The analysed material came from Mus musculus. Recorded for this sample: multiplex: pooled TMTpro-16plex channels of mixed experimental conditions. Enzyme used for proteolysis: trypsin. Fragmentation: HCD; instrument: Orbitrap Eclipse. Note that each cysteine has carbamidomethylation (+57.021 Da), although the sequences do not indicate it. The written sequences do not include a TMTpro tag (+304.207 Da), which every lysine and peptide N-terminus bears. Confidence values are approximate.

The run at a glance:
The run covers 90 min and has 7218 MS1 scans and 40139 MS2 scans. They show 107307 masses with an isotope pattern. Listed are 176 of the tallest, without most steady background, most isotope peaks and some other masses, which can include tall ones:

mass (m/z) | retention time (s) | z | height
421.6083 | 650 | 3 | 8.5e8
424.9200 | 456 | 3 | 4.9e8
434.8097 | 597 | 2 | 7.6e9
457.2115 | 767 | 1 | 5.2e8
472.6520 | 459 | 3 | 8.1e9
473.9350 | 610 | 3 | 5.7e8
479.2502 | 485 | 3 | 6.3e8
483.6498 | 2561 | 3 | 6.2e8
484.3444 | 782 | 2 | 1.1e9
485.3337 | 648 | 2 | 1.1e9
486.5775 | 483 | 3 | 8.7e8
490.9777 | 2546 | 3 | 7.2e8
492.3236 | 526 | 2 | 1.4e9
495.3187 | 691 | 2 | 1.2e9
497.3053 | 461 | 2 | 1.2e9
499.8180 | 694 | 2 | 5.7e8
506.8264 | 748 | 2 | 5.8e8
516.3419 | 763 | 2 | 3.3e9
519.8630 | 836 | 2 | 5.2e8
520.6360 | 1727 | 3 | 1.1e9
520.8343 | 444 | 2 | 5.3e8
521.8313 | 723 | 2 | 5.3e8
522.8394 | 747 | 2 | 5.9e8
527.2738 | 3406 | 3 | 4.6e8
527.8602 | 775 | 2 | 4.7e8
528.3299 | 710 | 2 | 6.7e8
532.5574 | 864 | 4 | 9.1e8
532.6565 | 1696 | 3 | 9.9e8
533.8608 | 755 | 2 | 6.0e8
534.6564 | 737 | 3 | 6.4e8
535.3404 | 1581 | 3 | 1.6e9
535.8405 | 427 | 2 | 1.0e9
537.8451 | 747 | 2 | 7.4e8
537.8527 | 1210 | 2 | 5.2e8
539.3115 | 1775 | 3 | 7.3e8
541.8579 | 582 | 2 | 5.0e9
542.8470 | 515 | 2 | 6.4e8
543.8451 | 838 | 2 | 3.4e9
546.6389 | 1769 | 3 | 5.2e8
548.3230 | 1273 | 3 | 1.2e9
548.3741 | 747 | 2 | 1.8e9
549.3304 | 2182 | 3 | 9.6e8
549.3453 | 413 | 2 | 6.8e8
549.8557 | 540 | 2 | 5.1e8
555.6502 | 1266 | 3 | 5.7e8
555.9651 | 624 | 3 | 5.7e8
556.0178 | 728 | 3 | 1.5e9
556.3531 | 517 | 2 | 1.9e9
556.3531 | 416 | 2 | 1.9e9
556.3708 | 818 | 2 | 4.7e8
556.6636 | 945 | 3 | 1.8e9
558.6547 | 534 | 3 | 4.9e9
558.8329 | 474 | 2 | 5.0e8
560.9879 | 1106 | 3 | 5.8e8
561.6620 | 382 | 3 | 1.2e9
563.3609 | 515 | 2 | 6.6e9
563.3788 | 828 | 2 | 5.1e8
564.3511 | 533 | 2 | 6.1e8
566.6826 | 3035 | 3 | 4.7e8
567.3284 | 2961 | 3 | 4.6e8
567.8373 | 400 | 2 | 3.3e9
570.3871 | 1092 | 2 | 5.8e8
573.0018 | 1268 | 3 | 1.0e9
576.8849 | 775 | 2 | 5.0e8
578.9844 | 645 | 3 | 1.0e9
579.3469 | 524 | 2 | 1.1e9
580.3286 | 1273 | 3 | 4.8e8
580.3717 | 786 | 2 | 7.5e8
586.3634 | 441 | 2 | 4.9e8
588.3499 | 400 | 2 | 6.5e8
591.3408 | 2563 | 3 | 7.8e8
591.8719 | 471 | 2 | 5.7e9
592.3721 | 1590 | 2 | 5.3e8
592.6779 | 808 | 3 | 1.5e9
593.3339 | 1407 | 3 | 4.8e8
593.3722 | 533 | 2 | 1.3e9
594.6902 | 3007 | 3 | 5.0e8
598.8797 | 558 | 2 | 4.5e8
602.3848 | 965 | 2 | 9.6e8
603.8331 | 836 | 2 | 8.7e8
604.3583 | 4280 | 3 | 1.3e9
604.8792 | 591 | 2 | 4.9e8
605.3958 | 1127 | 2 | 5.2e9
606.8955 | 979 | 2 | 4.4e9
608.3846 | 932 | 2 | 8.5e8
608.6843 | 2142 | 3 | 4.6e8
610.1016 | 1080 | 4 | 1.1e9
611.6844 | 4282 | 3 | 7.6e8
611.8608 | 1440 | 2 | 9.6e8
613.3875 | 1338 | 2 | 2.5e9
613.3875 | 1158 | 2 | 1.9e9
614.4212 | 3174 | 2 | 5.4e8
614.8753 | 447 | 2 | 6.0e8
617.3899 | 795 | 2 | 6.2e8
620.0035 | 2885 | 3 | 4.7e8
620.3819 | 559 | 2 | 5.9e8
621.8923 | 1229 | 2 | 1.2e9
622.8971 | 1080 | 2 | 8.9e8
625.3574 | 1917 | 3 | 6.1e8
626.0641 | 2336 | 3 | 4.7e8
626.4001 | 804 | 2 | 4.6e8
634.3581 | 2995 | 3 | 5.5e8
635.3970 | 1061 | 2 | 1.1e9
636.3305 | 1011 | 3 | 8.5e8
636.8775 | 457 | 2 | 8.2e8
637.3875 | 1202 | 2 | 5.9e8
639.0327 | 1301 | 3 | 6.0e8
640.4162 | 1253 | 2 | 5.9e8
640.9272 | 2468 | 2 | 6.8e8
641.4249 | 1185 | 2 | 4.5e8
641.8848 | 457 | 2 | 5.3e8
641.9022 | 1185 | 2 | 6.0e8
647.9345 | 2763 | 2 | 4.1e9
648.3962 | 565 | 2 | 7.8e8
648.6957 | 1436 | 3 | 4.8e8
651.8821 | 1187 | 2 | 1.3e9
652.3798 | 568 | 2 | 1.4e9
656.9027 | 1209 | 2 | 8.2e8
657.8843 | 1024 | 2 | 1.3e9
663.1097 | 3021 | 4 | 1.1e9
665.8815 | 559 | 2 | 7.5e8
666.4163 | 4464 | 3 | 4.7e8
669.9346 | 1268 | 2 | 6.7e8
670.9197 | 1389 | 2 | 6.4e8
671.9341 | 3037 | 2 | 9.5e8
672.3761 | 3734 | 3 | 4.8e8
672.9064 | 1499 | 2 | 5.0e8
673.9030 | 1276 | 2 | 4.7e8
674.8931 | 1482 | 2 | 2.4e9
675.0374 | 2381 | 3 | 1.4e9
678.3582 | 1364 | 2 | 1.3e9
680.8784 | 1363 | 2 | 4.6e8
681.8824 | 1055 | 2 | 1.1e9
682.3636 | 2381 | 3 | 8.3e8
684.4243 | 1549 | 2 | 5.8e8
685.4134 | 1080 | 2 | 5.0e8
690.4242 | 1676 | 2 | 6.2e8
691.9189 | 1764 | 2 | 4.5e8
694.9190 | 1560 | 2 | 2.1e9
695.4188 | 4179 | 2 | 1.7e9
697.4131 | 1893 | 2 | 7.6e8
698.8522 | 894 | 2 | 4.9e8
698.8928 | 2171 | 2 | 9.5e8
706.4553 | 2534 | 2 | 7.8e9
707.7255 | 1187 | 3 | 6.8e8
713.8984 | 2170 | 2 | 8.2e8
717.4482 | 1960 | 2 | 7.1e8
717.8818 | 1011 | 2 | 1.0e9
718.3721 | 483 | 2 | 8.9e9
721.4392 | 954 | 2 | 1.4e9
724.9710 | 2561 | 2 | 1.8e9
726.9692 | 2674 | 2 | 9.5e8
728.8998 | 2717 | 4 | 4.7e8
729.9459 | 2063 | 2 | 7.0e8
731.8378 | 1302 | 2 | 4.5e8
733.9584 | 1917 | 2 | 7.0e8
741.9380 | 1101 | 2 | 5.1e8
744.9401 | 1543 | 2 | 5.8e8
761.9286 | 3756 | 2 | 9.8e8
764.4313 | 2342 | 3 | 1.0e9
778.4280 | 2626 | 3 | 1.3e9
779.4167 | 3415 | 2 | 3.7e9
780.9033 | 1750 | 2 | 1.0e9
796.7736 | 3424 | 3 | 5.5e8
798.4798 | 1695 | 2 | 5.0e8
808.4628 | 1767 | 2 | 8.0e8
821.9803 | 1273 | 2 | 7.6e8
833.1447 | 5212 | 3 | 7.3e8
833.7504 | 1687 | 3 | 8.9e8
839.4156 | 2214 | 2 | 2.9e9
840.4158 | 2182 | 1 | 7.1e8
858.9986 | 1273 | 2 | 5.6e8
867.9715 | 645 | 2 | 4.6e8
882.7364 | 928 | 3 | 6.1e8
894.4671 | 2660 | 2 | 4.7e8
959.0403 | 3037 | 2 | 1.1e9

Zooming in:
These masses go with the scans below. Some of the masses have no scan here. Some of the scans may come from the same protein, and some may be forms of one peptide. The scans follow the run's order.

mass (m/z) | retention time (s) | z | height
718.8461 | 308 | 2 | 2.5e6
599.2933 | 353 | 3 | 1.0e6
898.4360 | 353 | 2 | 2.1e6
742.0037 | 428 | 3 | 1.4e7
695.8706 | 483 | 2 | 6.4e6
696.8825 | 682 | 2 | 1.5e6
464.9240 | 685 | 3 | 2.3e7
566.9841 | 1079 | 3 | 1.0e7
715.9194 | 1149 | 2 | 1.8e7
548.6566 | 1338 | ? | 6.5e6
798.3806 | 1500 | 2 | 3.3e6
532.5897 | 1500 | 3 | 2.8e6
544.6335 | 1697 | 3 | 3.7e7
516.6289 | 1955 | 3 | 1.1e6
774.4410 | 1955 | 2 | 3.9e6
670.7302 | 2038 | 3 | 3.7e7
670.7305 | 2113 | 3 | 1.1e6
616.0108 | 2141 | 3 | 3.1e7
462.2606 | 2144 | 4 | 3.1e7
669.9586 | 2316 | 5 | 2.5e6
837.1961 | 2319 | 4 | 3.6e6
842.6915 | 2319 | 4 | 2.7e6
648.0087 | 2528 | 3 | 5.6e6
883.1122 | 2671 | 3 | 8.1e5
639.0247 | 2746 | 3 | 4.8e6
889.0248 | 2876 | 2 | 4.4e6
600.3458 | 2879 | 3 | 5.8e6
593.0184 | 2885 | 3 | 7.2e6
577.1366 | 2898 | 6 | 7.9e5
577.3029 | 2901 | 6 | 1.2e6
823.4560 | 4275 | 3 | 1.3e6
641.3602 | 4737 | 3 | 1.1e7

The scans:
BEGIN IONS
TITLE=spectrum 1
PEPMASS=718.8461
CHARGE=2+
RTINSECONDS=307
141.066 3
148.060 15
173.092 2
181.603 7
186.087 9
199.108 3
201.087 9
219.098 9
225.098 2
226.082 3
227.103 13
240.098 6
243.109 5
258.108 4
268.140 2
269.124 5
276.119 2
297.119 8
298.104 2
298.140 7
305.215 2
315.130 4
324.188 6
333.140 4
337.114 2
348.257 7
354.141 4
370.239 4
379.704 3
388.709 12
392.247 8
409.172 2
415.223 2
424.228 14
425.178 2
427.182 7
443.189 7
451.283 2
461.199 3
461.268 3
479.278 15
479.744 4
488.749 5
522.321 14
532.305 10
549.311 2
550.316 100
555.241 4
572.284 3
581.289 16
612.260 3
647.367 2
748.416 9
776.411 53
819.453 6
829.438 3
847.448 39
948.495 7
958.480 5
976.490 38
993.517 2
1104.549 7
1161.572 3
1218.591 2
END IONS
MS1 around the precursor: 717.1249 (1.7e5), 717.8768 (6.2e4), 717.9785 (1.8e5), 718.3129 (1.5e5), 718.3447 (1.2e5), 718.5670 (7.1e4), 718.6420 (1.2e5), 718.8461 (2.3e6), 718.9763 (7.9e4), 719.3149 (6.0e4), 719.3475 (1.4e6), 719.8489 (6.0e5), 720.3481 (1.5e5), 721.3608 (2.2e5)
Fragment matches:
- 148.060: y1 +E
- 219.098: y2 +A
- 276.119: y3 +G
- 333.140: y4 +G
- 461.199: y5 +Q
- 392.247: b1 +S
- 479.278: b2 +S
- 550.316: b3 +A
- 647.367: b4 +P
- 776.411: b5 +E
- 847.448: b6 +A
- 976.490: b7 +E
- 1104.549: b8 +Q
- 1161.572: b9 +G
- 1218.591: b10 +G
- 201.087: y2-18
- 258.108: y3-18
- 315.130: y4-18
- 443.189: y5-18
- 461.268: b2-18
- 532.305: b3-18
- 829.438: b6-18
- 958.480: b7-18
- 451.283: a2
- 522.321: a3
- 748.416: a5
- 819.453: a6
- 948.495: a7
- 186.087: int QG
- 199.108: int PE-28
- 227.103: int PE
- 243.109: int QGG
- 298.140: int APE
- 427.182: int PEAE
- 555.241: int PEAEQ
- 612.260: int PEAEQG
- 305.215: intact tag
Sequence: SSAPEAEQGGAE (confident)
From: Y-box-binding protein 1 (Ybx1, P62960)

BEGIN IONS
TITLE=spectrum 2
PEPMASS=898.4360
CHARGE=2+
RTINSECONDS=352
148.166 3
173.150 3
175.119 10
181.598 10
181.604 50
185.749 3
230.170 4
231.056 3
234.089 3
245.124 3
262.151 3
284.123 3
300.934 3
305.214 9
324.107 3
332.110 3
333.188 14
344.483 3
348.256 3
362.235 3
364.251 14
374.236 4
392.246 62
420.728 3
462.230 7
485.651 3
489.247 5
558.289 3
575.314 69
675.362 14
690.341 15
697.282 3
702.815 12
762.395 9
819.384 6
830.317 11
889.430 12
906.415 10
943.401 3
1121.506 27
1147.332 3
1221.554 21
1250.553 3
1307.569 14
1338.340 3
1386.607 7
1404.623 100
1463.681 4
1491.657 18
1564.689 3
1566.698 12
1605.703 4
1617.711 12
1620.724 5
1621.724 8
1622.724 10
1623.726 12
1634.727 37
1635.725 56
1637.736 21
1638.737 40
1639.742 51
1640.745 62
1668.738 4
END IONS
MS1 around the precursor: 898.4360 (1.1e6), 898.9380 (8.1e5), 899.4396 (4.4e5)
Fragment matches:
- 175.119: y1 +R
- 262.151: y2 +S
- 333.188: y3 +A
- 462.230: y4 +E
- 575.314: y5 +I
- 690.341: y6 +D
- 819.384: y7 +E
- 906.415: y8 +S
- 1121.506: y10 +SQ
- 1250.553: y11 +E
- 1307.569: y12 +G
- 1404.623: y13 +P
- 702.815: y13(2+)
- 392.246: b1 +S
- 675.362: b4 +PGE
- 762.395: b5 +S
- 1221.554: b9
- 1463.681: b11 +IE
- 245.124: y2-17
- 558.289: y5-17
- 1386.607: y13-18
- 364.251: a1
- 889.430: precursor-18(2+)
- 284.123: int PGE
- 332.110: int SED
- 305.214: intact tag
Sequence: SPGESQSEDIEASR (confident)
From: Ubiquitin-protein ligase E3A (Ube3a, O08759)

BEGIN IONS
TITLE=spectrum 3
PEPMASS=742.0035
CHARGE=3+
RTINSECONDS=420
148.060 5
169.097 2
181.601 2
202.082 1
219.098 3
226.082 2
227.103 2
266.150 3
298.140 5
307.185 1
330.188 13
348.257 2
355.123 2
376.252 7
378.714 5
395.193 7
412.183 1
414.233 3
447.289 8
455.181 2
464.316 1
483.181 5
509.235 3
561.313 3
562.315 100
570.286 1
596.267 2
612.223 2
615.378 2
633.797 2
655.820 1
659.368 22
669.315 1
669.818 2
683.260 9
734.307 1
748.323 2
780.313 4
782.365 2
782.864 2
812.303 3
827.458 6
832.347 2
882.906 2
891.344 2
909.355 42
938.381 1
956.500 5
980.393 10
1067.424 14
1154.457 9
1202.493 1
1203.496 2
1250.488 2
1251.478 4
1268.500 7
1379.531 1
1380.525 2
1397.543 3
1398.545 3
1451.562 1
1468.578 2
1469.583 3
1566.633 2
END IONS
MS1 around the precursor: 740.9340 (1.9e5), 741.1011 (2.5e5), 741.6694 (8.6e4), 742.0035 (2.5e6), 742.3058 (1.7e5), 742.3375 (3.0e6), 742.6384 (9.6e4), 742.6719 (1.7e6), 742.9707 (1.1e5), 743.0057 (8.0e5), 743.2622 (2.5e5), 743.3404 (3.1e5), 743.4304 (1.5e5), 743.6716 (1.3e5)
Fragment matches: no assignments
Sequence: not identified

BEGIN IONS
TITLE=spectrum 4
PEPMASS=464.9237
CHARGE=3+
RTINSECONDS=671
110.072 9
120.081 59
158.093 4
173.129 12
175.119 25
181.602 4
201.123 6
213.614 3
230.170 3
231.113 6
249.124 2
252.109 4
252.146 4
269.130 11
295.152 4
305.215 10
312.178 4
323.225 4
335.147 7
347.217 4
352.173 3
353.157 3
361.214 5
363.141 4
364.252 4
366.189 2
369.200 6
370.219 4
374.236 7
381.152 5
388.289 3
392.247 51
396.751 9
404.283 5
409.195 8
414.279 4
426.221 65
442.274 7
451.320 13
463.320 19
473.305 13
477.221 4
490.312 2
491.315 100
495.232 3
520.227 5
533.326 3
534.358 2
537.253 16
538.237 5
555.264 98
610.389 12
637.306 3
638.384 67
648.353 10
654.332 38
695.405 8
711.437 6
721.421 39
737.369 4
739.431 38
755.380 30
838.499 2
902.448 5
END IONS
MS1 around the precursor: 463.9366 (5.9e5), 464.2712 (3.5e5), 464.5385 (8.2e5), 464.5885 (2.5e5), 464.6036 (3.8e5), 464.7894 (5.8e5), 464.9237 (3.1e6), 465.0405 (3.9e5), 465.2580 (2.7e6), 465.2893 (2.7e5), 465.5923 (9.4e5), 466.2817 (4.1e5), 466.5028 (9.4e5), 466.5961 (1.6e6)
Fragment matches:
- 175.119: y1 +R
- 312.178: y2 +H
- 369.200: y3 +G
- 426.221: y4 +G
- 213.614: y4(2+)
- 555.264: y5 +E
- 654.332: y6 +V
- 755.380: y7 +T
- 902.448: y8 +F
- 392.247: b1 +S
- 491.315: b2 +V
- 638.384: b3 +F
- 739.431: b4 +T
- 838.499: b5 +V
- 158.093: y1-17
- 295.152: y2-17
- 352.173: y3-17
- 409.195: y4-17
- 537.253: y5-18
- 538.237: y5-17
- 269.130: y5-18(2+)
- 637.306: y6-17
- 737.369: y7-18
- 473.305: b2-18
- 721.421: b4-18
- 364.252: a1
- 463.320: a2
- 610.389: a3
- 711.437: a4
- 173.129: int TV-28
- 201.123: int TV
- 231.113: int FT-18
- 249.124: int FT
- 252.109: int GGH
- 381.152: int EGGH
- 110.072: immonium H
- 120.081: immonium F
- 305.215: intact tag
Sequence: SVFTVEGGHR (confident)
From: Prohibitin-2 (Phb2, O35129)

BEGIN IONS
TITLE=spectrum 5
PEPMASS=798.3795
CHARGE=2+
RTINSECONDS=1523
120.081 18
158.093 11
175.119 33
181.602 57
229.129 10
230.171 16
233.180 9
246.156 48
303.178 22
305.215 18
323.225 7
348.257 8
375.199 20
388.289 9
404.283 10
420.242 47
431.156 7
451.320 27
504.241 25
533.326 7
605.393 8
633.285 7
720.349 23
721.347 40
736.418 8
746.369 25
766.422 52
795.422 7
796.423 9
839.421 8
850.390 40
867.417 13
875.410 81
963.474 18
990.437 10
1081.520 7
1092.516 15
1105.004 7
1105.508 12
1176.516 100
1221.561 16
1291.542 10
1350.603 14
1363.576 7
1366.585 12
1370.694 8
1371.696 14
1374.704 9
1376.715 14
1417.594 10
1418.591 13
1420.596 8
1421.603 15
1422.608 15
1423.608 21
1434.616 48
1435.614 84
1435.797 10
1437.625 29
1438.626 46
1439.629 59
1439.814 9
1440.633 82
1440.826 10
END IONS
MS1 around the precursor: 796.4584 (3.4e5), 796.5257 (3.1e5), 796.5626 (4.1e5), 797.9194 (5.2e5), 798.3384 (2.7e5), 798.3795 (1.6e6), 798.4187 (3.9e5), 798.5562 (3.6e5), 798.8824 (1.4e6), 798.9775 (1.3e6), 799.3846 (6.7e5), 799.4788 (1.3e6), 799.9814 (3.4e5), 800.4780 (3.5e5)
Fragment matches:
- 175.119: y1 +R
- 246.156: y2 +A
- 375.199: y3 +E
- 504.241: y4 +E
- 633.285: y5 +E
- 746.369: y6 +L
- 875.410: y7 +E
- 990.437: y8 +D
- 1176.516: y9 +W
- 420.242: b1 +D
- 721.347: b3 +WD
- 850.390: b4 +E
- 963.474: b5 +L
- 1092.516: b6 +E
- 1221.561: b7 +E
- 1350.603: b8 +E
- 158.093: y1-17
- 229.129: y2-17
- 431.156: int WDE
- 305.215: intact tag
Sequence: DWDELEEEAR (confident)
From: FACT complex subunit SPT16 (Supt16h, Q920B9)

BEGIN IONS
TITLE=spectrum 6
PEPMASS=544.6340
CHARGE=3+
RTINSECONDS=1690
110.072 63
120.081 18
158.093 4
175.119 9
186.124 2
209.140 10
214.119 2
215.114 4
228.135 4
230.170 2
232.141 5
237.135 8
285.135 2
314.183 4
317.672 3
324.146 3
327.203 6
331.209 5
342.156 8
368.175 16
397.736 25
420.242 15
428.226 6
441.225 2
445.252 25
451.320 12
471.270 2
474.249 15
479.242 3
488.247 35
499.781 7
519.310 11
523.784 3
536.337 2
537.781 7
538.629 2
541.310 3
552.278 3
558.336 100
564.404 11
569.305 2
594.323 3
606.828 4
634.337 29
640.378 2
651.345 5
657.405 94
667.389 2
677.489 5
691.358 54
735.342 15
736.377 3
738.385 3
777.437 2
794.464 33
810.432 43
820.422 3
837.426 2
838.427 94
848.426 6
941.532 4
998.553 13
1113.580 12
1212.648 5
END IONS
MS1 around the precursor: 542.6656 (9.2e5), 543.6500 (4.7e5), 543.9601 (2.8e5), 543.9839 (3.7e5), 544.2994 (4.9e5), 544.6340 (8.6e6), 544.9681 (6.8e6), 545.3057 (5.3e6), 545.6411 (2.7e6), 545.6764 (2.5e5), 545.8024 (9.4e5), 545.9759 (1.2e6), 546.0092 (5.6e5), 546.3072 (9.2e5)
Fragment matches:
- 175.119: y1 +R
- 232.141: y2 +G
- 331.209: y3 +V
- 445.252: y4 +N
- 558.336: y5 +I
- 657.405: y6 +V
- 794.464: y7 +H
- 397.736: y7(2+)
- 941.532: y8 +F
- 471.270: y8(2+)
- 998.553: y9 +G
- 499.781: y9(2+)
- 1113.580: y10 +D
- 1212.648: y11 +V
- 606.828: y11(2+)
- 420.242: b1 +D
- 519.310: b2 +V
- 634.337: b3 +D
- 691.358: b4 +G
- 838.427: b5 +F
- 488.247: b6(2+) +H
- 537.781: b7(2+) +V
- 594.323: b8(2+) +I
- 651.345: b9(2+) +N
- 158.093: y1-17
- 215.114: y2-17
- 314.183: y3-17
- 428.226: y4-17
- 541.310: y5-17
- 640.378: y6-17
- 777.437: y7-17
- 820.422: b5-18
- 479.242: b6-18(2+)
- 810.432: a5
- 538.629: precursor-18(3+)
- 186.124: int NV-28
- 209.140: int HV-28
- 214.119: int NV
- 228.135: int IN
- 237.135: int HV
- 285.135: int FH
- 327.203: int VIN
- 342.156: int GFH
- 441.225: int GFHV
- 110.072: immonium H
- 120.081: immonium F
Sequence: DVDGFHVINVGR (confident)
From: Bifunctional methylenetetrahydrofolate dehydrogenase/cyclohydrolase, mitochondrial (Mthfd2, P18155)

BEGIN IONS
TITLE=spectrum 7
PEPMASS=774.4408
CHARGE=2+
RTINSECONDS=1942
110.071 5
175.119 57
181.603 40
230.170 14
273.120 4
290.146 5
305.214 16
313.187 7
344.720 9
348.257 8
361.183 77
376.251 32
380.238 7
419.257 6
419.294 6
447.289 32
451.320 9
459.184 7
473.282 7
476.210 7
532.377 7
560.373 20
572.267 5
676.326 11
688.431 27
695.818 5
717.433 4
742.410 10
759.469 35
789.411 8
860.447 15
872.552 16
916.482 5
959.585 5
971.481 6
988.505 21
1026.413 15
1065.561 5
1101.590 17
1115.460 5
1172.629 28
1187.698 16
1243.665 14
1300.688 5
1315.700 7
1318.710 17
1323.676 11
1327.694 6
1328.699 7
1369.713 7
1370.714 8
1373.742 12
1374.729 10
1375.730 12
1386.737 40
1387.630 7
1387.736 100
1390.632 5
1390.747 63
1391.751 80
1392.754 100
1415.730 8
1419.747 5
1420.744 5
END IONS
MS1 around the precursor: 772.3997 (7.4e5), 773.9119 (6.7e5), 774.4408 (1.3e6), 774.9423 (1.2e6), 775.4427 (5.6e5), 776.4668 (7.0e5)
Fragment matches:
- 175.119: y1 +R
- 290.146: y2 +D
- 361.183: y3 +A
- 476.210: y4 +D
- 676.326: y6 +SL
- 789.411: y7 +I
- 860.447: y8 +A
- 988.505: y9 +Q
- 1101.590: y10 +I
- 1172.629: y11 +A
- 376.251: b1 +A
- 447.289: b2 +A
- 560.373: b3 +I
- 688.431: b4 +Q
- 759.469: b5 +A
- 872.552: b6 +I
- 959.585: b7 +S
- 1187.698: b9 +LD
- 273.120: y2-17
- 459.184: y4-17
- 572.267: y5-17
- 971.481: y9-17
- 348.257: a1
- 419.294: a2
- 532.377: a3
- 313.187: int AIQ
- 305.214: intact tag
Sequence: AAIQAISLDADR (confident)
From: Semaphorin-7A (Sema7a, Q9QUR8)

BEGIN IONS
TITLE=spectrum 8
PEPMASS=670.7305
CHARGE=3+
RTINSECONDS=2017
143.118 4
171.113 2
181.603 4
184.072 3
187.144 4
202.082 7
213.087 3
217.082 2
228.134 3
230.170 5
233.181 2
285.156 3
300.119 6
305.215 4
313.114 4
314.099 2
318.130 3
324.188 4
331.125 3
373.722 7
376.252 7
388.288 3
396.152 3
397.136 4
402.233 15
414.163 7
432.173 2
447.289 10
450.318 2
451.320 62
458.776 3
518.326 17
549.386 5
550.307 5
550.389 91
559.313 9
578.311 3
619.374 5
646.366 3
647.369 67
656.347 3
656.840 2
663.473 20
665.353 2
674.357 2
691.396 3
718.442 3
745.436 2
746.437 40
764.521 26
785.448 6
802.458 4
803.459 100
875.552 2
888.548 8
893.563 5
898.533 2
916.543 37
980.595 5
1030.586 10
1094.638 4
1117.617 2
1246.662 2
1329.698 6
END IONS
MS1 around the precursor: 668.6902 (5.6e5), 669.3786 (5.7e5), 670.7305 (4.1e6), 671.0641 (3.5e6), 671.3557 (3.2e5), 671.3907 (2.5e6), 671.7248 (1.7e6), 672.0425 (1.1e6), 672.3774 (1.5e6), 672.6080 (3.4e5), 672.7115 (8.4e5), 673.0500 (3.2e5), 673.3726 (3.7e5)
Fragment matches:
- 451.320: y1 +K
- 550.389: y2 +V
- 663.473: y3 +I
- 764.521: y4 +T
- 893.563: y5 +E
- 980.595: y6 +S
- 1094.638: y7 +N
- 376.252: b1 +A
- 447.289: b2 +A
- 518.326: b3 +A
- 647.369: b4 +E
- 746.437: b5 +V
- 803.459: b6 +G
- 916.543: b7 +I
- 1030.586: b8 +N
- 1117.617: b9 +S
- 1246.662: b10 +E
- 875.552: y5-18
- 785.448: b6-18
- 898.533: b7-18
- 1329.698: b11-18
- 619.374: a4
- 718.442: a5
- 888.548: a7
- 143.118: int GI-28
- 171.113: int GI
- 184.072: int NS-18
- 202.082: int NS
- 217.082: int SE
- 228.134: int IN
- 285.156: int GIN
- 300.119: int SET-18
- 313.114: int NSE-18
- 318.130: int SET
- 331.125: int NSE
- 432.173: int NSET
- 305.215: intact tag
Sequence: AAAEVGINSETIVK (confident)
From: Bifunctional methylenetetrahydrofolate dehydrogenase/cyclohydrolase, mitochondrial (Mthfd2, P18155)

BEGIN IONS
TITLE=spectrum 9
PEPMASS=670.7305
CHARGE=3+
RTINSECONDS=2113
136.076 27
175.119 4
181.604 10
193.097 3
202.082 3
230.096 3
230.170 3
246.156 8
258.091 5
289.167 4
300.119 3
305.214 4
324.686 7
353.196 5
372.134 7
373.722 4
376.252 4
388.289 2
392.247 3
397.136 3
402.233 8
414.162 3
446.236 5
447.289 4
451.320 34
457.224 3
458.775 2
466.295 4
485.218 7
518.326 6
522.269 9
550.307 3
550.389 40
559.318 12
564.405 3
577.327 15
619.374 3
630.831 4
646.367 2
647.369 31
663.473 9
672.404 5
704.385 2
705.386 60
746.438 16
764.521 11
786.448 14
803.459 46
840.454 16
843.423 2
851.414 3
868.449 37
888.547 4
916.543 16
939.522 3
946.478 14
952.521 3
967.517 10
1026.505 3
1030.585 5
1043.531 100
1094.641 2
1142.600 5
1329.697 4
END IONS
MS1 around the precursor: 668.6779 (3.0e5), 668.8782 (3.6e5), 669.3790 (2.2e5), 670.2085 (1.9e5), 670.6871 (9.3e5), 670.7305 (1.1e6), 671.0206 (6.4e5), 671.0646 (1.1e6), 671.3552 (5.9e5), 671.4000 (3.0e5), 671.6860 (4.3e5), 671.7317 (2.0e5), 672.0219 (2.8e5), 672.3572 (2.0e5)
Same precursor as scan 8, but 2 min later. Shared peaks include scan 8's b6, b7, b8, y1, y2, y3, y4 and y7.
Fragment matches:
- 451.320: y1 +K
- 550.389: y2 +V
- 663.473: y3 +I
- 764.521: y4 +T
- 1094.641: y7 +NSE
- 376.252: b1 +A
- 447.289: b2 +A
- 518.326: b3 +A
- 647.369: b4 +E
- 746.438: b5 +V
- 803.459: b6 +G
- 916.543: b7 +I
- 1030.585: b8 +N
- 1329.697: b11-18
- 619.374: a4
- 888.547: a7
- 305.214: intact tag
Sequence: AAAEVGINSETIVK (confident)
From: Bifunctional methylenetetrahydrofolate dehydrogenase/cyclohydrolase, mitochondrial (Mthfd2, P18155)

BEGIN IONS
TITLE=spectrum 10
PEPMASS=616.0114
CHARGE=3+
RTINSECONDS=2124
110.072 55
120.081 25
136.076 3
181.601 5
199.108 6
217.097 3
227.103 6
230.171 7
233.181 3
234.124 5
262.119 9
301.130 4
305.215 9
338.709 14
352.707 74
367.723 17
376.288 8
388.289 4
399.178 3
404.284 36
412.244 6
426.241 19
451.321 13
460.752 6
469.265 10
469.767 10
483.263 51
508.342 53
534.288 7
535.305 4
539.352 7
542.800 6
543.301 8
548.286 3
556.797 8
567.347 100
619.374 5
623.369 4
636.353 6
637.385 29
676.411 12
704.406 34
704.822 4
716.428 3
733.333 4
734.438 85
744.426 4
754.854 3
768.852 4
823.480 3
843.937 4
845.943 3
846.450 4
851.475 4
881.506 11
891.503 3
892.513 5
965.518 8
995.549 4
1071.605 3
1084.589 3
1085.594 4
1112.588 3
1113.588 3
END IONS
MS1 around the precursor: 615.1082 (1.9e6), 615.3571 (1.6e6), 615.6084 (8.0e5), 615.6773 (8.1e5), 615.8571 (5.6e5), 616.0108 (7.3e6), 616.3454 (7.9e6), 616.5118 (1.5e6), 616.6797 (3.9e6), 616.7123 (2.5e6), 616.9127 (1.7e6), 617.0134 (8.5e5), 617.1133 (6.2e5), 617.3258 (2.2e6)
Fragment matches:
- 451.321: y1 +K
- 508.342: y2 +G
- 637.385: y3 +E
- 734.438: y4 +P
- 367.723: y4(2+)
- 881.506: y5 +F
- 995.549: y6 +N
- 404.284: b1 +V
- 567.347: b2 +Y
- 704.406: b3 +H
- 352.707: b3(2+)
- 851.475: b4 +F
- 426.241: b4(2+)
- 965.518: b5 +N
- 483.263: b5(2+)
- 1112.588: b6 +F
- 556.797: b6(2+)
- 619.374: y3-18
- 716.428: y4-18
- 548.286: b6-17(2+)
- 376.288: a1
- 539.352: a2
- 676.411: a3
- 823.480: a4
- 1084.589: a6
- 199.108: int PE-28
- 227.103: int PE
- 234.124: int FN-28
- 262.119: int FN
- 301.130: int YH
- 399.178: int HFN
- 110.072: immonium H
- 120.081: immonium F
- 136.076: immonium Y
- 305.215: intact tag
- 1085.594: a6 isotope
- 1113.588: b6 isotope
Sequence: VYHFNFPEGK (confident)
From: Semaphorin-7A (Sema7a, Q9QUR8)

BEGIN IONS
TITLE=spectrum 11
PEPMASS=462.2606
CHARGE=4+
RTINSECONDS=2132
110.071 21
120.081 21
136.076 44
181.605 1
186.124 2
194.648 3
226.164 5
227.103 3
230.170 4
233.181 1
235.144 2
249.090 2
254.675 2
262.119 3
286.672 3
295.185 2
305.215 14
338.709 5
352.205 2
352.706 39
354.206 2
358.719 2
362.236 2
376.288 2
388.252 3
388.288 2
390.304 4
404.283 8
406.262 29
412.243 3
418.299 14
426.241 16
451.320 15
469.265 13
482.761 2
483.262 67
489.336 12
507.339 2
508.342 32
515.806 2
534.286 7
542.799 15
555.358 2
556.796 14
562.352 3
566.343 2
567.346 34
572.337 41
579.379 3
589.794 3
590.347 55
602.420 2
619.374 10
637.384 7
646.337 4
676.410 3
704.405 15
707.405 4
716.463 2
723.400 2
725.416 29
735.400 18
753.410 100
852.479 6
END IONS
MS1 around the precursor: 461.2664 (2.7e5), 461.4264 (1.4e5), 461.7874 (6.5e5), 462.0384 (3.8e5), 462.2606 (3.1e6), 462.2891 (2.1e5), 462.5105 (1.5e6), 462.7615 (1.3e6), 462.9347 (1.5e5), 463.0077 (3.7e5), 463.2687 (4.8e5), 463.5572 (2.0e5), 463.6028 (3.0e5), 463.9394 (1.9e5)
The same neutral mass as scan 10, at another charge and at about the same time. The peaks in common include scan 10's b3, b3(2+), b4(2+), b5(2+), b6(2+), y1, y2 and y3.
Fragment matches:
- 451.320: y1 +K
- 226.164: y1(2+)
- 508.342: y2 +G
- 254.675: y2(2+)
- 637.384: y3 +E
- 404.283: b1 +V
- 567.346: b2 +Y
- 704.405: b3 +H
- 352.706: b3(2+)
- 426.241: b4(2+) +F
- 483.262: b5(2+) +N
- 556.796: b6(2+) +F
- 619.374: y3-18
- 358.719: y4-18(2+)
- 376.288: a1
- 676.410: a3
- 227.103: int PE
- 262.119: int FN
- 110.071: immonium H
- 120.081: immonium F
- 136.076: immonium Y
- 305.215: intact tag
Sequence: VYHFNFPEGK (confident)
From: Semaphorin-7A (Sema7a, Q9QUR8)

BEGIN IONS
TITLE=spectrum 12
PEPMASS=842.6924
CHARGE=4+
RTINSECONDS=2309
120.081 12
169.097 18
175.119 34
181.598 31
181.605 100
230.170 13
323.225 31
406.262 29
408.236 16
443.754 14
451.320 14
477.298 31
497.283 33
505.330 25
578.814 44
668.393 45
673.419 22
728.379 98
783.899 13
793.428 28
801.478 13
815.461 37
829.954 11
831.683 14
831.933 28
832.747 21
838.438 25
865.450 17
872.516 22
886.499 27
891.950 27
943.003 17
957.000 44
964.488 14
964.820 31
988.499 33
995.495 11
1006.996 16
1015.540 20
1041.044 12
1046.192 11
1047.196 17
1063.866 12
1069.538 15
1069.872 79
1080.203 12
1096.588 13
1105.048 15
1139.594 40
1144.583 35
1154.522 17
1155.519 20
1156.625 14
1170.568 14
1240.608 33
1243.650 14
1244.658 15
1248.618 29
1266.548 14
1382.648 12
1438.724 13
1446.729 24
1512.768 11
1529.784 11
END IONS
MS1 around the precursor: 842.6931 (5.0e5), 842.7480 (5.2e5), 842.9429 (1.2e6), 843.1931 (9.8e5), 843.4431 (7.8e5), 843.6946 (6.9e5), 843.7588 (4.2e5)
Fragment matches: no assignments
Sequence: unassigned

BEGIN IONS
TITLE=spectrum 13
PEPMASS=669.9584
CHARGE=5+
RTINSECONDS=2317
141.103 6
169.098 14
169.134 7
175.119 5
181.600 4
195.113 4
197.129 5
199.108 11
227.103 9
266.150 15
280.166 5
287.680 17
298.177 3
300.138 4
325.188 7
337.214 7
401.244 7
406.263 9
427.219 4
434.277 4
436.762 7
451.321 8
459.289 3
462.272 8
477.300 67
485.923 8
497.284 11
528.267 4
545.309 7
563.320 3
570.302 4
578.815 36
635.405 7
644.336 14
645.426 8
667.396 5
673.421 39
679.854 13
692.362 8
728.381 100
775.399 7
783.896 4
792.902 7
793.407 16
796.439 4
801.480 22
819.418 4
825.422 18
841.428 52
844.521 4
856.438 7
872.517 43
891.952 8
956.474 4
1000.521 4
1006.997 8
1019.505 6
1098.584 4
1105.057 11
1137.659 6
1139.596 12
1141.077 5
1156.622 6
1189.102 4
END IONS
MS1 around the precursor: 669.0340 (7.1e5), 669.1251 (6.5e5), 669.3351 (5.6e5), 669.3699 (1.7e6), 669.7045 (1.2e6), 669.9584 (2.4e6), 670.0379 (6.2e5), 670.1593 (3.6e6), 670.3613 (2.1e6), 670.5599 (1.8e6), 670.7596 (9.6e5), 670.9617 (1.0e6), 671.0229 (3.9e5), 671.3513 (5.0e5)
Fragment matches:
- 175.119: y1 +R
- 497.284: y5
- 1156.622: y11
- 578.815: y11(2+)
- 644.336: y12(2+) +M
- 679.854: y13(2+) +A
- 728.381: y14(2+) +P
- 485.923: y14(3+)
- 792.902: y15(2+) +E
- 841.428: y16(2+) +P
- 891.952: y17(2+) +T
- 956.474: y18(2+) +E
- 1006.997: y19(2+) +T
- 1105.057: y21(2+) +PV
- 1189.102: y23(2+) +PA
- 825.422: y24(3+) +P
- 406.263: b1 +T
- 477.300: b2 +A
- 673.421: b4 +PV
- 801.480: b5 +Q
- 872.517: b6 +A
- 1137.659: b9 +PPA
- 1139.596: y11-17
- 570.302: y11-17(2+)
- 783.896: y15-18(2+)
- 459.289: b2-18
- 645.426: a4
- 844.521: a6
- 141.103: int AP-28
- 169.098: int AP
- 169.134: int PV-28
- 195.113: int PP
- 197.129: int PV
- 199.108: int TP
- 227.103: int PE
- 266.150: int APP
- 280.166: int PVT-18
- 298.177: int PVT
- 300.138: int PAM
- 325.188: int PVQ
- 427.219: int PVTE
- 462.272: int PPAPV
- 528.267: int PVTET
- 563.320: int PPAPVT
Sequence: TAPVQAPPAPVTETPEPAMPSGVYRPPGAR (confident)
From: a variant or close relative of Protein CDV3 (Cdv3, Q4VAA2)

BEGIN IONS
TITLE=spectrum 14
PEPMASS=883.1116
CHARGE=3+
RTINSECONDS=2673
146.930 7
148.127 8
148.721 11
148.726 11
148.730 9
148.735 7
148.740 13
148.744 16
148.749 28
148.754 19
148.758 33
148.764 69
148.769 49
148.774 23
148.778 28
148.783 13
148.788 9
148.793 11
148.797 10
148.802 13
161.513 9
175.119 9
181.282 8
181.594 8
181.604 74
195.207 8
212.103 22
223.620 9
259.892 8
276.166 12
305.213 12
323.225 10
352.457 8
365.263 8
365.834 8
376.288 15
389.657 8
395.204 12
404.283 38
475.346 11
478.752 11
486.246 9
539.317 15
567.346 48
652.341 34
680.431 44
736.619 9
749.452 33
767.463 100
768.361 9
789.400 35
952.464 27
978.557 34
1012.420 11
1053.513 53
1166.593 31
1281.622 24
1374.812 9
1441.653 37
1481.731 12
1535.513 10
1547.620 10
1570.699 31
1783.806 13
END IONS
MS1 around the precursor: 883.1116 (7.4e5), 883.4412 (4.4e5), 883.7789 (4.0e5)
Fragment matches:
- 175.119: y1 +R
- 276.166: y2 +T
- 652.341: y5 +NVY
- 789.400: y6 +H
- 395.204: y6(2+)
- 952.464: y7 +Y
- 1053.513: y8 +T
- 1166.593: y9 +L
- 1281.622: y10 +D
- 1441.653: y11 +C
- 1570.699: y12 +E
- 1783.806: y14 +NV
- 404.283: b1 +V
- 567.346: b2 +Y
- 680.431: b3 +L
- 767.463: b4 +S
- 978.557: b6 +PN
- 1481.731: b10
- 749.452: b4-18
- 376.288: a1
- 212.103: int PN
- 305.213: intact tag
Sequence: VYLSPNVECDLTYHNVYTR (confident)
From: Ubiquitin-protein ligase E3A (Ube3a, O08759)

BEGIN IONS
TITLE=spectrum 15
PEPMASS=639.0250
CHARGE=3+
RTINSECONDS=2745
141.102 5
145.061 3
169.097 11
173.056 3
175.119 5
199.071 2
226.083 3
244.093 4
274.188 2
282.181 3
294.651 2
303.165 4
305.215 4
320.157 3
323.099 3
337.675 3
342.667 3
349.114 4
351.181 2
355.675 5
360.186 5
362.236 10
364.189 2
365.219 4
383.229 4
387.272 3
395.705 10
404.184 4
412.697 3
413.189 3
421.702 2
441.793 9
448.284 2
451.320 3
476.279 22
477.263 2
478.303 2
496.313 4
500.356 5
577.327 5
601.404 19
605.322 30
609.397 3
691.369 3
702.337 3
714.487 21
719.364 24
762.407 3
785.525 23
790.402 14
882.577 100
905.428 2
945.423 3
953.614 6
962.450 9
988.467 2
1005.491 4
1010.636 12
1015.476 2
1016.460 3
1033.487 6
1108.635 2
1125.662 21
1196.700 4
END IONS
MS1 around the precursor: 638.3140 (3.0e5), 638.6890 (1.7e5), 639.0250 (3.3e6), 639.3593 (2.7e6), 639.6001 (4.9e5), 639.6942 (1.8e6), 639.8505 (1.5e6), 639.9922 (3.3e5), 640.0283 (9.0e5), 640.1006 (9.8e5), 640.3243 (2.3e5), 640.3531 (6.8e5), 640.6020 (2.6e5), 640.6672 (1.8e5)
Fragment matches:
- 175.119: y1 +R
- 274.188: y2 +V
- 387.272: y3 +L
- 500.356: y4 +L
- 601.404: y5 +T
- 714.487: y6 +I
- 785.525: y7 +A
- 882.577: y8 +P
- 441.793: y8(2+)
- 953.614: y9 +A
- 1010.636: y10 +G
- 1125.662: y11 +N(+0.98)
- 1196.700: y12 +A
- 362.236: b1 +G
- 476.279: b2 +N
- 605.322: b3 +E
- 719.364: b4 +N
- 790.402: b5 +A
- 905.428: b6 +N(+0.98)
- 962.450: b7 +G
- 1033.487: b8 +A
- 1108.635: y11-17
- 702.337: b4-17
- 945.423: b7-17
- 1015.476: b8-18
- 1016.460: b8-17
- 448.284: a2
- 577.327: a3
- 691.369: a4
- 762.407: a5
- 1005.491: a8
- 141.102: int AP-28
- 145.061: int N(+0.98)G-28
- 169.097: int AP
- 173.056: int N(+0.98)G
- 226.083: int NE-18
- 244.093: int NE
- 282.181: int PAI
- 383.229: int PAIT
- 496.313: int PAITL
- 609.397: int PAITLL
- 305.215: intact tag
Sequence: GNENAN(+0.98)GAPAITLLVR (confident)
From: FACT complex subunit SPT16 (Supt16h, Q920B9)

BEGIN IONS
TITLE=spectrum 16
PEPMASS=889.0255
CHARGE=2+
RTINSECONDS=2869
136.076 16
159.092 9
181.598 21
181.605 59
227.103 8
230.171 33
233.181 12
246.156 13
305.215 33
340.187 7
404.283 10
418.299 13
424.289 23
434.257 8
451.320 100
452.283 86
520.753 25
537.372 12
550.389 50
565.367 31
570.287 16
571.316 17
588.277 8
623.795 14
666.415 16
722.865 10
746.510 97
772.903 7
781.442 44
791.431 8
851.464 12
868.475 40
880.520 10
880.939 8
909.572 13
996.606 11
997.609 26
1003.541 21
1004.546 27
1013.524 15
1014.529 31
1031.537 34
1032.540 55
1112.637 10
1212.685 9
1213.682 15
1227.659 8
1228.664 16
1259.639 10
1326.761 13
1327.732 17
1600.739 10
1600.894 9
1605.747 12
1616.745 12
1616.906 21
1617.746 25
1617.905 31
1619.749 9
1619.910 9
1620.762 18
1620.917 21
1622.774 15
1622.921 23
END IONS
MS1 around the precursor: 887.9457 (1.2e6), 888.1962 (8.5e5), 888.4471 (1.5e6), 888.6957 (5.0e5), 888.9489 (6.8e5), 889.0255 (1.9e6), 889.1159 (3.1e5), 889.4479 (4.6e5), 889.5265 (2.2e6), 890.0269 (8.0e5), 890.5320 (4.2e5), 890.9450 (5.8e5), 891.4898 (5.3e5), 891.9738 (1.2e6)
Fragment matches:
- 451.320: y1 +K
- 550.389: y2 +V
- 746.510: y4 +PV
- 909.572: y5 +Y
- 996.606: y6 +S
- 1212.685: y8 +TD
- 452.283: b1 +F
- 565.367: b2 +I
- 666.415: b3 +T
- 781.442: b4 +D
- 868.475: b5 +S
- 1031.537: b6 +Y
- 1227.659: b8 +PV
- 1013.524: b6-18
- 424.289: a1
- 537.372: a2
- 1003.541: a6
- 136.076: immonium Y
- 305.215: intact tag
Sequence: FITDSYPVVK (confident)
From: DNA polymerase delta subunit 4 (Pold4, Q9CWP8)

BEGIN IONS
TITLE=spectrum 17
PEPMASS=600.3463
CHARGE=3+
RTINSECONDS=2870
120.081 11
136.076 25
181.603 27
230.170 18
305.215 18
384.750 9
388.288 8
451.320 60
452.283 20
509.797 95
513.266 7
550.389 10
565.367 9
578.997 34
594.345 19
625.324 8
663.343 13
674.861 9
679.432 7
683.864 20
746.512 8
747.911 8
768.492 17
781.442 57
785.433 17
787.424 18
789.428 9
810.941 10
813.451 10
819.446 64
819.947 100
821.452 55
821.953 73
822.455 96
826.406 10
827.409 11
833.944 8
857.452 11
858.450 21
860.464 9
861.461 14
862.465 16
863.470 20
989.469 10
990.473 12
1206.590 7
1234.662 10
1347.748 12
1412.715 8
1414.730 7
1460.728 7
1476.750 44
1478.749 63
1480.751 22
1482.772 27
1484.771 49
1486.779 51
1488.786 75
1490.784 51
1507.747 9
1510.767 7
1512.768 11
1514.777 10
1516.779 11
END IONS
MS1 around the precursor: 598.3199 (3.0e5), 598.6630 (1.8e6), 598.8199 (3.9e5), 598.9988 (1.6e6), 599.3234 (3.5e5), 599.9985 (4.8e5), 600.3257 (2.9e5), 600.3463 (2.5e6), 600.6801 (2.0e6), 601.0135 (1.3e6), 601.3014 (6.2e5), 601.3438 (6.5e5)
Fragment matches: no assignments
Sequence: unassigned

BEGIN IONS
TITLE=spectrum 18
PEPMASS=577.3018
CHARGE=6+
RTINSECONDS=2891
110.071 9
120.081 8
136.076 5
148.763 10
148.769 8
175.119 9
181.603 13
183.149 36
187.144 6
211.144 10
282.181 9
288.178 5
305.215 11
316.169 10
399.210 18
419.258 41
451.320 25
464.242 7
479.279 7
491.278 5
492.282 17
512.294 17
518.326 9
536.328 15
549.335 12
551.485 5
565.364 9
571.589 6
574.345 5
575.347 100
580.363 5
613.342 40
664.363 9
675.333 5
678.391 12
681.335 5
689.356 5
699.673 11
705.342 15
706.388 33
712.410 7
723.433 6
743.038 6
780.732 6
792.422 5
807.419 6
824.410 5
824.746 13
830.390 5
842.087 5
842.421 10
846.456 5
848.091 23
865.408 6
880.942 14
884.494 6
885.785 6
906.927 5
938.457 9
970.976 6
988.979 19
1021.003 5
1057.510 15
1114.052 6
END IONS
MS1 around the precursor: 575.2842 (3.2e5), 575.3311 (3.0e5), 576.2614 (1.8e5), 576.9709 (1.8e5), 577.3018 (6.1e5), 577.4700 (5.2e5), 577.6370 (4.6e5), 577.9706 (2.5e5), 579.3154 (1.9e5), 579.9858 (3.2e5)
Fragment matches:
- 175.119: y1 +R
- 399.210: y3 +SH
- 512.294: y4 +I
- 613.342: y5 +T
- 712.410: y6 +V
- 884.494: y8 +AT
- 880.942: y17(2+)
- 938.457: y18(2+) +D
- 988.979: y19(2+) +T
- 1057.510: y20(2+) +H
- 705.342: y20(3+)
- 1114.052: y21(2+) +L
- 743.038: y21(3+)
- 780.732: y22(3+) +L
- 824.410: y23(3+) +M
- 848.091: y24(3+) +A
- 885.785: y25(3+) +I
- 419.258: b1 +N
- 518.326: b2 +V
- 575.347: b3 +G
- 706.388: b4 +M
- 689.356: b4-17
- 678.391: a4
- 183.149: int PI-28
- 211.144: int PI
- 282.181: int PIA
- 316.169: int IAM
- 110.071: immonium H
- 305.215: intact tag
- 824.746: y23(3+) isotope
Sequence: NVGMPIAMLLHTDGAHERPGGDATVTISHR as its M+1 isotope (confident)
From: Bifunctional methylenetetrahydrofolate dehydrogenase/cyclohydrolase, mitochondrial (Mthfd2, P18155)

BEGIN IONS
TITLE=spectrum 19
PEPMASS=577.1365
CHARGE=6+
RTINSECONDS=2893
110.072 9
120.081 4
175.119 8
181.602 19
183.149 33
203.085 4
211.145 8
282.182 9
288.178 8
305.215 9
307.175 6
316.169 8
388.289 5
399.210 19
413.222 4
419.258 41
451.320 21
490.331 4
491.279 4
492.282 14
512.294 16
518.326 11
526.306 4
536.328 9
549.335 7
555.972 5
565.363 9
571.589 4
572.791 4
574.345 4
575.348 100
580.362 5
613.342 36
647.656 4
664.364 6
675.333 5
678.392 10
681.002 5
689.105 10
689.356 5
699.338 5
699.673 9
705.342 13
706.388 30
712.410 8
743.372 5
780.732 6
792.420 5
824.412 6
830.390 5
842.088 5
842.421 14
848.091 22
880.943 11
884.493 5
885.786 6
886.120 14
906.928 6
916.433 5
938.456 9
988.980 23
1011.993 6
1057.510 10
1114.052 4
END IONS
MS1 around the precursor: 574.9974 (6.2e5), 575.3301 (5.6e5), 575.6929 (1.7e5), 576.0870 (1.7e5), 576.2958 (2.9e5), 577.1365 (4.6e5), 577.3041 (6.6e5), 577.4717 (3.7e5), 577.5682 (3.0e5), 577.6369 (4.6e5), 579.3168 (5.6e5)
Fragment matches:
- 175.119: y1 +R
- 399.210: y3 +SH
- 512.294: y4 +I
- 613.342: y5 +T
- 307.175: y5(2+)
- 712.410: y6 +V
- 884.493: y8 +AT
- 880.943: y17(2+)
- 938.456: y18(2+) +D
- 988.980: y19(2+) +T
- 1057.510: y20(2+) +H
- 705.342: y20(3+)
- 1114.052: y21(2+) +L
- 780.732: y22(3+) +L
- 824.412: y23(3+) +M
- 848.091: y24(3+) +A
- 885.786: y25(3+) +I
- 419.258: b1 +N
- 518.326: b2 +V
- 575.348: b3 +G
- 706.388: b4 +M
- 689.356: b4-17
- 490.331: a2
- 678.392: a4
- 183.149: int PI-28
- 203.085: int AM
- 211.145: int PI
- 282.182: int PIA
- 316.169: int IAM
- 413.222: int MPIA
- 526.306: int PIAML
- 110.072: immonium H
- 305.215: intact tag
- 886.120: y25(3+) isotope
Sequence: NVGMPIAMLLHTDGAHERPGGDATVTISHR (confident)
From: Bifunctional methylenetetrahydrofolate dehydrogenase/cyclohydrolase, mitochondrial (Mthfd2, P18155)

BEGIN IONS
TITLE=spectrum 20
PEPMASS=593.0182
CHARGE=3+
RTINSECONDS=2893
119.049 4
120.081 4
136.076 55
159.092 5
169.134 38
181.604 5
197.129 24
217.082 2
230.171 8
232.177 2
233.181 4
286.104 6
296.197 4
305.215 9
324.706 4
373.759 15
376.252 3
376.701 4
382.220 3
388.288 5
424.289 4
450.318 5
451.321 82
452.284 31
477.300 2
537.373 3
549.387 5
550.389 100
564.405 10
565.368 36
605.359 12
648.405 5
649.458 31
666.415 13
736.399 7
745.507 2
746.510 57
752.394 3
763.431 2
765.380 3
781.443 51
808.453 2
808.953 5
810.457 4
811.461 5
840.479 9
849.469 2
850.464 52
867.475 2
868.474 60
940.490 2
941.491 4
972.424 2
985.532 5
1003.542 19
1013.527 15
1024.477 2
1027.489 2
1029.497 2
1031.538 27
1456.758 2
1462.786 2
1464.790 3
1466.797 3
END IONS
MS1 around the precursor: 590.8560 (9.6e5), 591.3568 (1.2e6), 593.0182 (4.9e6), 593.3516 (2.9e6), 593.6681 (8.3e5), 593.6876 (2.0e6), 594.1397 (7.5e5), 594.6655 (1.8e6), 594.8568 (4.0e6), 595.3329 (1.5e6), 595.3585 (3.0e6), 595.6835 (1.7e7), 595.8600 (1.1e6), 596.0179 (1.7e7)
Same neutral mass as scan 16, at another charge and at about the same time. Recurring here: scan 16's b2, b3, b4, b5, b6, y1, y2 and y4.
Fragment matches:
- 451.321: y1 +K
- 550.389: y2 +V
- 649.458: y3 +V
- 746.510: y4 +P
- 373.759: y4(2+)
- 452.284: b1 +F
- 565.368: b2 +I
- 666.415: b3 +T
- 781.443: b4 +D
- 868.474: b5 +S
- 1031.538: b6 +Y
- 648.405: b3-18
- 763.431: b4-18
- 850.464: b5-18
- 1013.527: b6-18
- 424.289: a1
- 537.373: a2
- 840.479: a5
- 1003.542: a6
- 169.134: int PV-28
- 197.129: int PV
- 217.082: int TD
- 296.197: int PVV
- 120.081: immonium F
- 136.076: immonium Y
- 305.215: intact tag
Sequence: FITDSYPVVK (confident)
From: DNA polymerase delta subunit 4 (Pold4, Q9CWP8)

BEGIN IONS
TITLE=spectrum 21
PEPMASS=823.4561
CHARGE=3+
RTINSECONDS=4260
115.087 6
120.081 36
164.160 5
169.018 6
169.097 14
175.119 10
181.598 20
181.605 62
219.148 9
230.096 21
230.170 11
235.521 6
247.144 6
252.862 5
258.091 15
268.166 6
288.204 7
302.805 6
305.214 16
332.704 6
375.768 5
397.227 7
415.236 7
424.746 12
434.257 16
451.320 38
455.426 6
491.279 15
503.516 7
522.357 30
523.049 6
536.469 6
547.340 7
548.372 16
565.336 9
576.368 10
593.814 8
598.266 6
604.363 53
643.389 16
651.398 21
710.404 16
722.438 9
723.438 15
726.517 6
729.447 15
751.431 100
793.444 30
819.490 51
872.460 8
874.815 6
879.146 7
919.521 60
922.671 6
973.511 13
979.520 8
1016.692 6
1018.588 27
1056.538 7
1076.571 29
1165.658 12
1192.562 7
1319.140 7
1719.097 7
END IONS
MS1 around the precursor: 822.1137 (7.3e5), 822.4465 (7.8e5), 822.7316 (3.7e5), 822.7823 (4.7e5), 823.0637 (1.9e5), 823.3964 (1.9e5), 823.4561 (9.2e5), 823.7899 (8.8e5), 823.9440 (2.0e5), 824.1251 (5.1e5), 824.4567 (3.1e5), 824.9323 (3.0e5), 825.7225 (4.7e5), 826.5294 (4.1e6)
Fragment matches:
- 451.320: y1 +K
- 522.357: y2 +A
- 651.398: y3 +E
- 722.438: y4 +A
- 819.490: y5 +P
- 979.520: y6 +C
- 1076.571: y7 +P
- 434.257: b1 +E
- 491.279: b2 +G
- 604.363: b3 +I
- 751.431: b4 +F
- 919.521: b6 +PA
- 1018.588: b7 +V
- 1165.658: b8 +F
- 593.814: y8-18(2+)
- 576.368: a3
- 723.438: a4
- 169.097: int PA
- 219.148: int VF-28
- 230.096: int PC-28
- 247.144: int VF
- 258.091: int PC
- 268.166: int PAV
- 415.236: int GIFP
- 120.081: immonium F
- 305.214: intact tag
Sequence: EGIFPAVFVQPCPAEAK (confident)
From: SH3 domain-containing protein 19 (Sh3d19, Q91X43)

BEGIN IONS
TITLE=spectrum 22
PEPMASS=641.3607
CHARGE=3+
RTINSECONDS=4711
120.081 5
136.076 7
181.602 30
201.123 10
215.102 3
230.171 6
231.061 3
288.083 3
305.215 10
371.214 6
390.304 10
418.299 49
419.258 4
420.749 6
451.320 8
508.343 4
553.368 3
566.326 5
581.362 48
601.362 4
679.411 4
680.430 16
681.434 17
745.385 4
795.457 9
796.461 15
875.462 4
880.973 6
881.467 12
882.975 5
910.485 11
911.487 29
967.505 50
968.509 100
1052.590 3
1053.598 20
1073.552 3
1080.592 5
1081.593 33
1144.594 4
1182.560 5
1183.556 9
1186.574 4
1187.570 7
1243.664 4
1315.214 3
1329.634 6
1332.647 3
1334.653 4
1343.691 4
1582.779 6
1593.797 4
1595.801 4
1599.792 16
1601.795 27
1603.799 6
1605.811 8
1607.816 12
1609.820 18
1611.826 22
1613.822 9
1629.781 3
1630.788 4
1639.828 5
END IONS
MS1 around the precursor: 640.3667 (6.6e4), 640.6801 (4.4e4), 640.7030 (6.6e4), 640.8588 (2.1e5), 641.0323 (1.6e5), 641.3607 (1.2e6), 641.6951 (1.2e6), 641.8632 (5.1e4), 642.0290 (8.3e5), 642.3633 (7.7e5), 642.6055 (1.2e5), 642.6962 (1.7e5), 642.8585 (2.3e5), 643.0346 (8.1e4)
Fragment matches:
- 451.320: y1 +K
- 1144.594: y6
- 1243.664: y7 +V
- 419.258: b1 +N
- 566.326: b2 +F
- 679.411: b3 +I
- 1343.691: b8
- 120.081: immonium F
- 305.215: intact tag
Sequence: NFIVWLEDQK plus a sodium ion in place of a proton (+21.982 Da), site not determined (possible)
From: RNA transcription, translation and transport factor protein (RTRAF, Q9CQE8), if the peptide is right

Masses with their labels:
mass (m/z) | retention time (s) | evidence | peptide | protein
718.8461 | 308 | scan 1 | SSAPEAEQGGAE | Ybx1
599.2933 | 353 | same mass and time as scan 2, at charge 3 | SPGESQSEDIEASR | Ube3a
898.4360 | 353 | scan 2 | SPGESQSEDIEASR | Ube3a
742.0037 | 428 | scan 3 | unknown | -
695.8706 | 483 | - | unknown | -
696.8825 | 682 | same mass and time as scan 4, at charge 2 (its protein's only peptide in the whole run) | SVFTVEGGHR | Phb2 (rests on one peptide)
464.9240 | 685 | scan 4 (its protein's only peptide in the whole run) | SVFTVEGGHR | Phb2 (rests on one peptide)
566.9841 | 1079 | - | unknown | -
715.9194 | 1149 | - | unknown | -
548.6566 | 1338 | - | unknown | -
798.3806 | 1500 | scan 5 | DWDELEEEAR | Supt16h
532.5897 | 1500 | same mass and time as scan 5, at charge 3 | DWDELEEEAR | Supt16h
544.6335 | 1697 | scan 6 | DVDGFHVINVGR | Mthfd2
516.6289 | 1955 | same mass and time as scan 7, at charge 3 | AAIQAISLDADR | Sema7a
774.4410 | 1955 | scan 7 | AAIQAISLDADR | Sema7a
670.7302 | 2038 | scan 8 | AAAEVGINSETIVK | Mthfd2
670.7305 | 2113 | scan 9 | AAAEVGINSETIVK | Mthfd2
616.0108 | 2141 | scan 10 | VYHFNFPEGK | Sema7a
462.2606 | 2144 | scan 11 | VYHFNFPEGK | Sema7a
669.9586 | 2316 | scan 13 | TAPVQAPPAPVTETPEPAMPSGVYRPPGAR | a variant or close relative of Cdv3
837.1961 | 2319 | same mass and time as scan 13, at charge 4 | TAPVQAPPAPVTETPEPAMPSGVYRPPGAR | a variant or close relative of Cdv3
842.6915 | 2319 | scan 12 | unknown | -
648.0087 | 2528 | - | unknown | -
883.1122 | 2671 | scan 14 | VYLSPNVECDLTYHNVYTR | Ube3a
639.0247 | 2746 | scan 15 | GNENAN(+0.98)GAPAITLLVR | Supt16h
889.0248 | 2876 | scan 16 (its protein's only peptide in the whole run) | FITDSYPVVK | Pold4 (rests on one peptide)
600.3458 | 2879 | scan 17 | unknown | -
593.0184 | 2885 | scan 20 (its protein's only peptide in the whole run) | FITDSYPVVK | Pold4 (rests on one peptide)
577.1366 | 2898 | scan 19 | NVGMPIAMLLHTDGAHERPGGDATVTISHR | Mthfd2
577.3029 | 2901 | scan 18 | NVGMPIAMLLHTDGAHERPGGDATVTISHR as its M+1 isotope | Mthfd2
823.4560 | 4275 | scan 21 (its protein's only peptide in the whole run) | EGIFPAVFVQPCPAEAK | Sh3d19 (rests on one peptide)
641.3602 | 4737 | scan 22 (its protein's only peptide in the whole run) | NFIVWLEDQK with a sodium ion in place of a proton (+21.982 Da) (unlocalised) (only a guess) | RTRAF, if the peptide is right (rests on one peptide)

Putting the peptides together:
- Scans 2 and 14: 2 peptides of Ubiquitin-protein ligase E3A (Ube3a, O08759). These scans cover residues 8-21 and 256-274 of its 870 residues.
- Scans 5 and 15: 2 peptides of FACT complex subunit SPT16 (Supt16h, Q920B9). These scans cover residues 93-108 and 989-998 of its 1047 residues.
- Scans 6, 8, 9, 18 and 19: 3 peptides of Bifunctional methylenetetrahydrofolate dehydrogenase/cyclohydrolase, mitochondrial (Mthfd2, P18155). These scans cover residues 91-104, 153-164 and 204-233 of its 350 residues.
- Scans 7, 10 and 11: 2 peptides of Semaphorin-7A (Sema7a, Q9QUR8). These scans cover residues 92-101 and 461-472 of its 664 residues.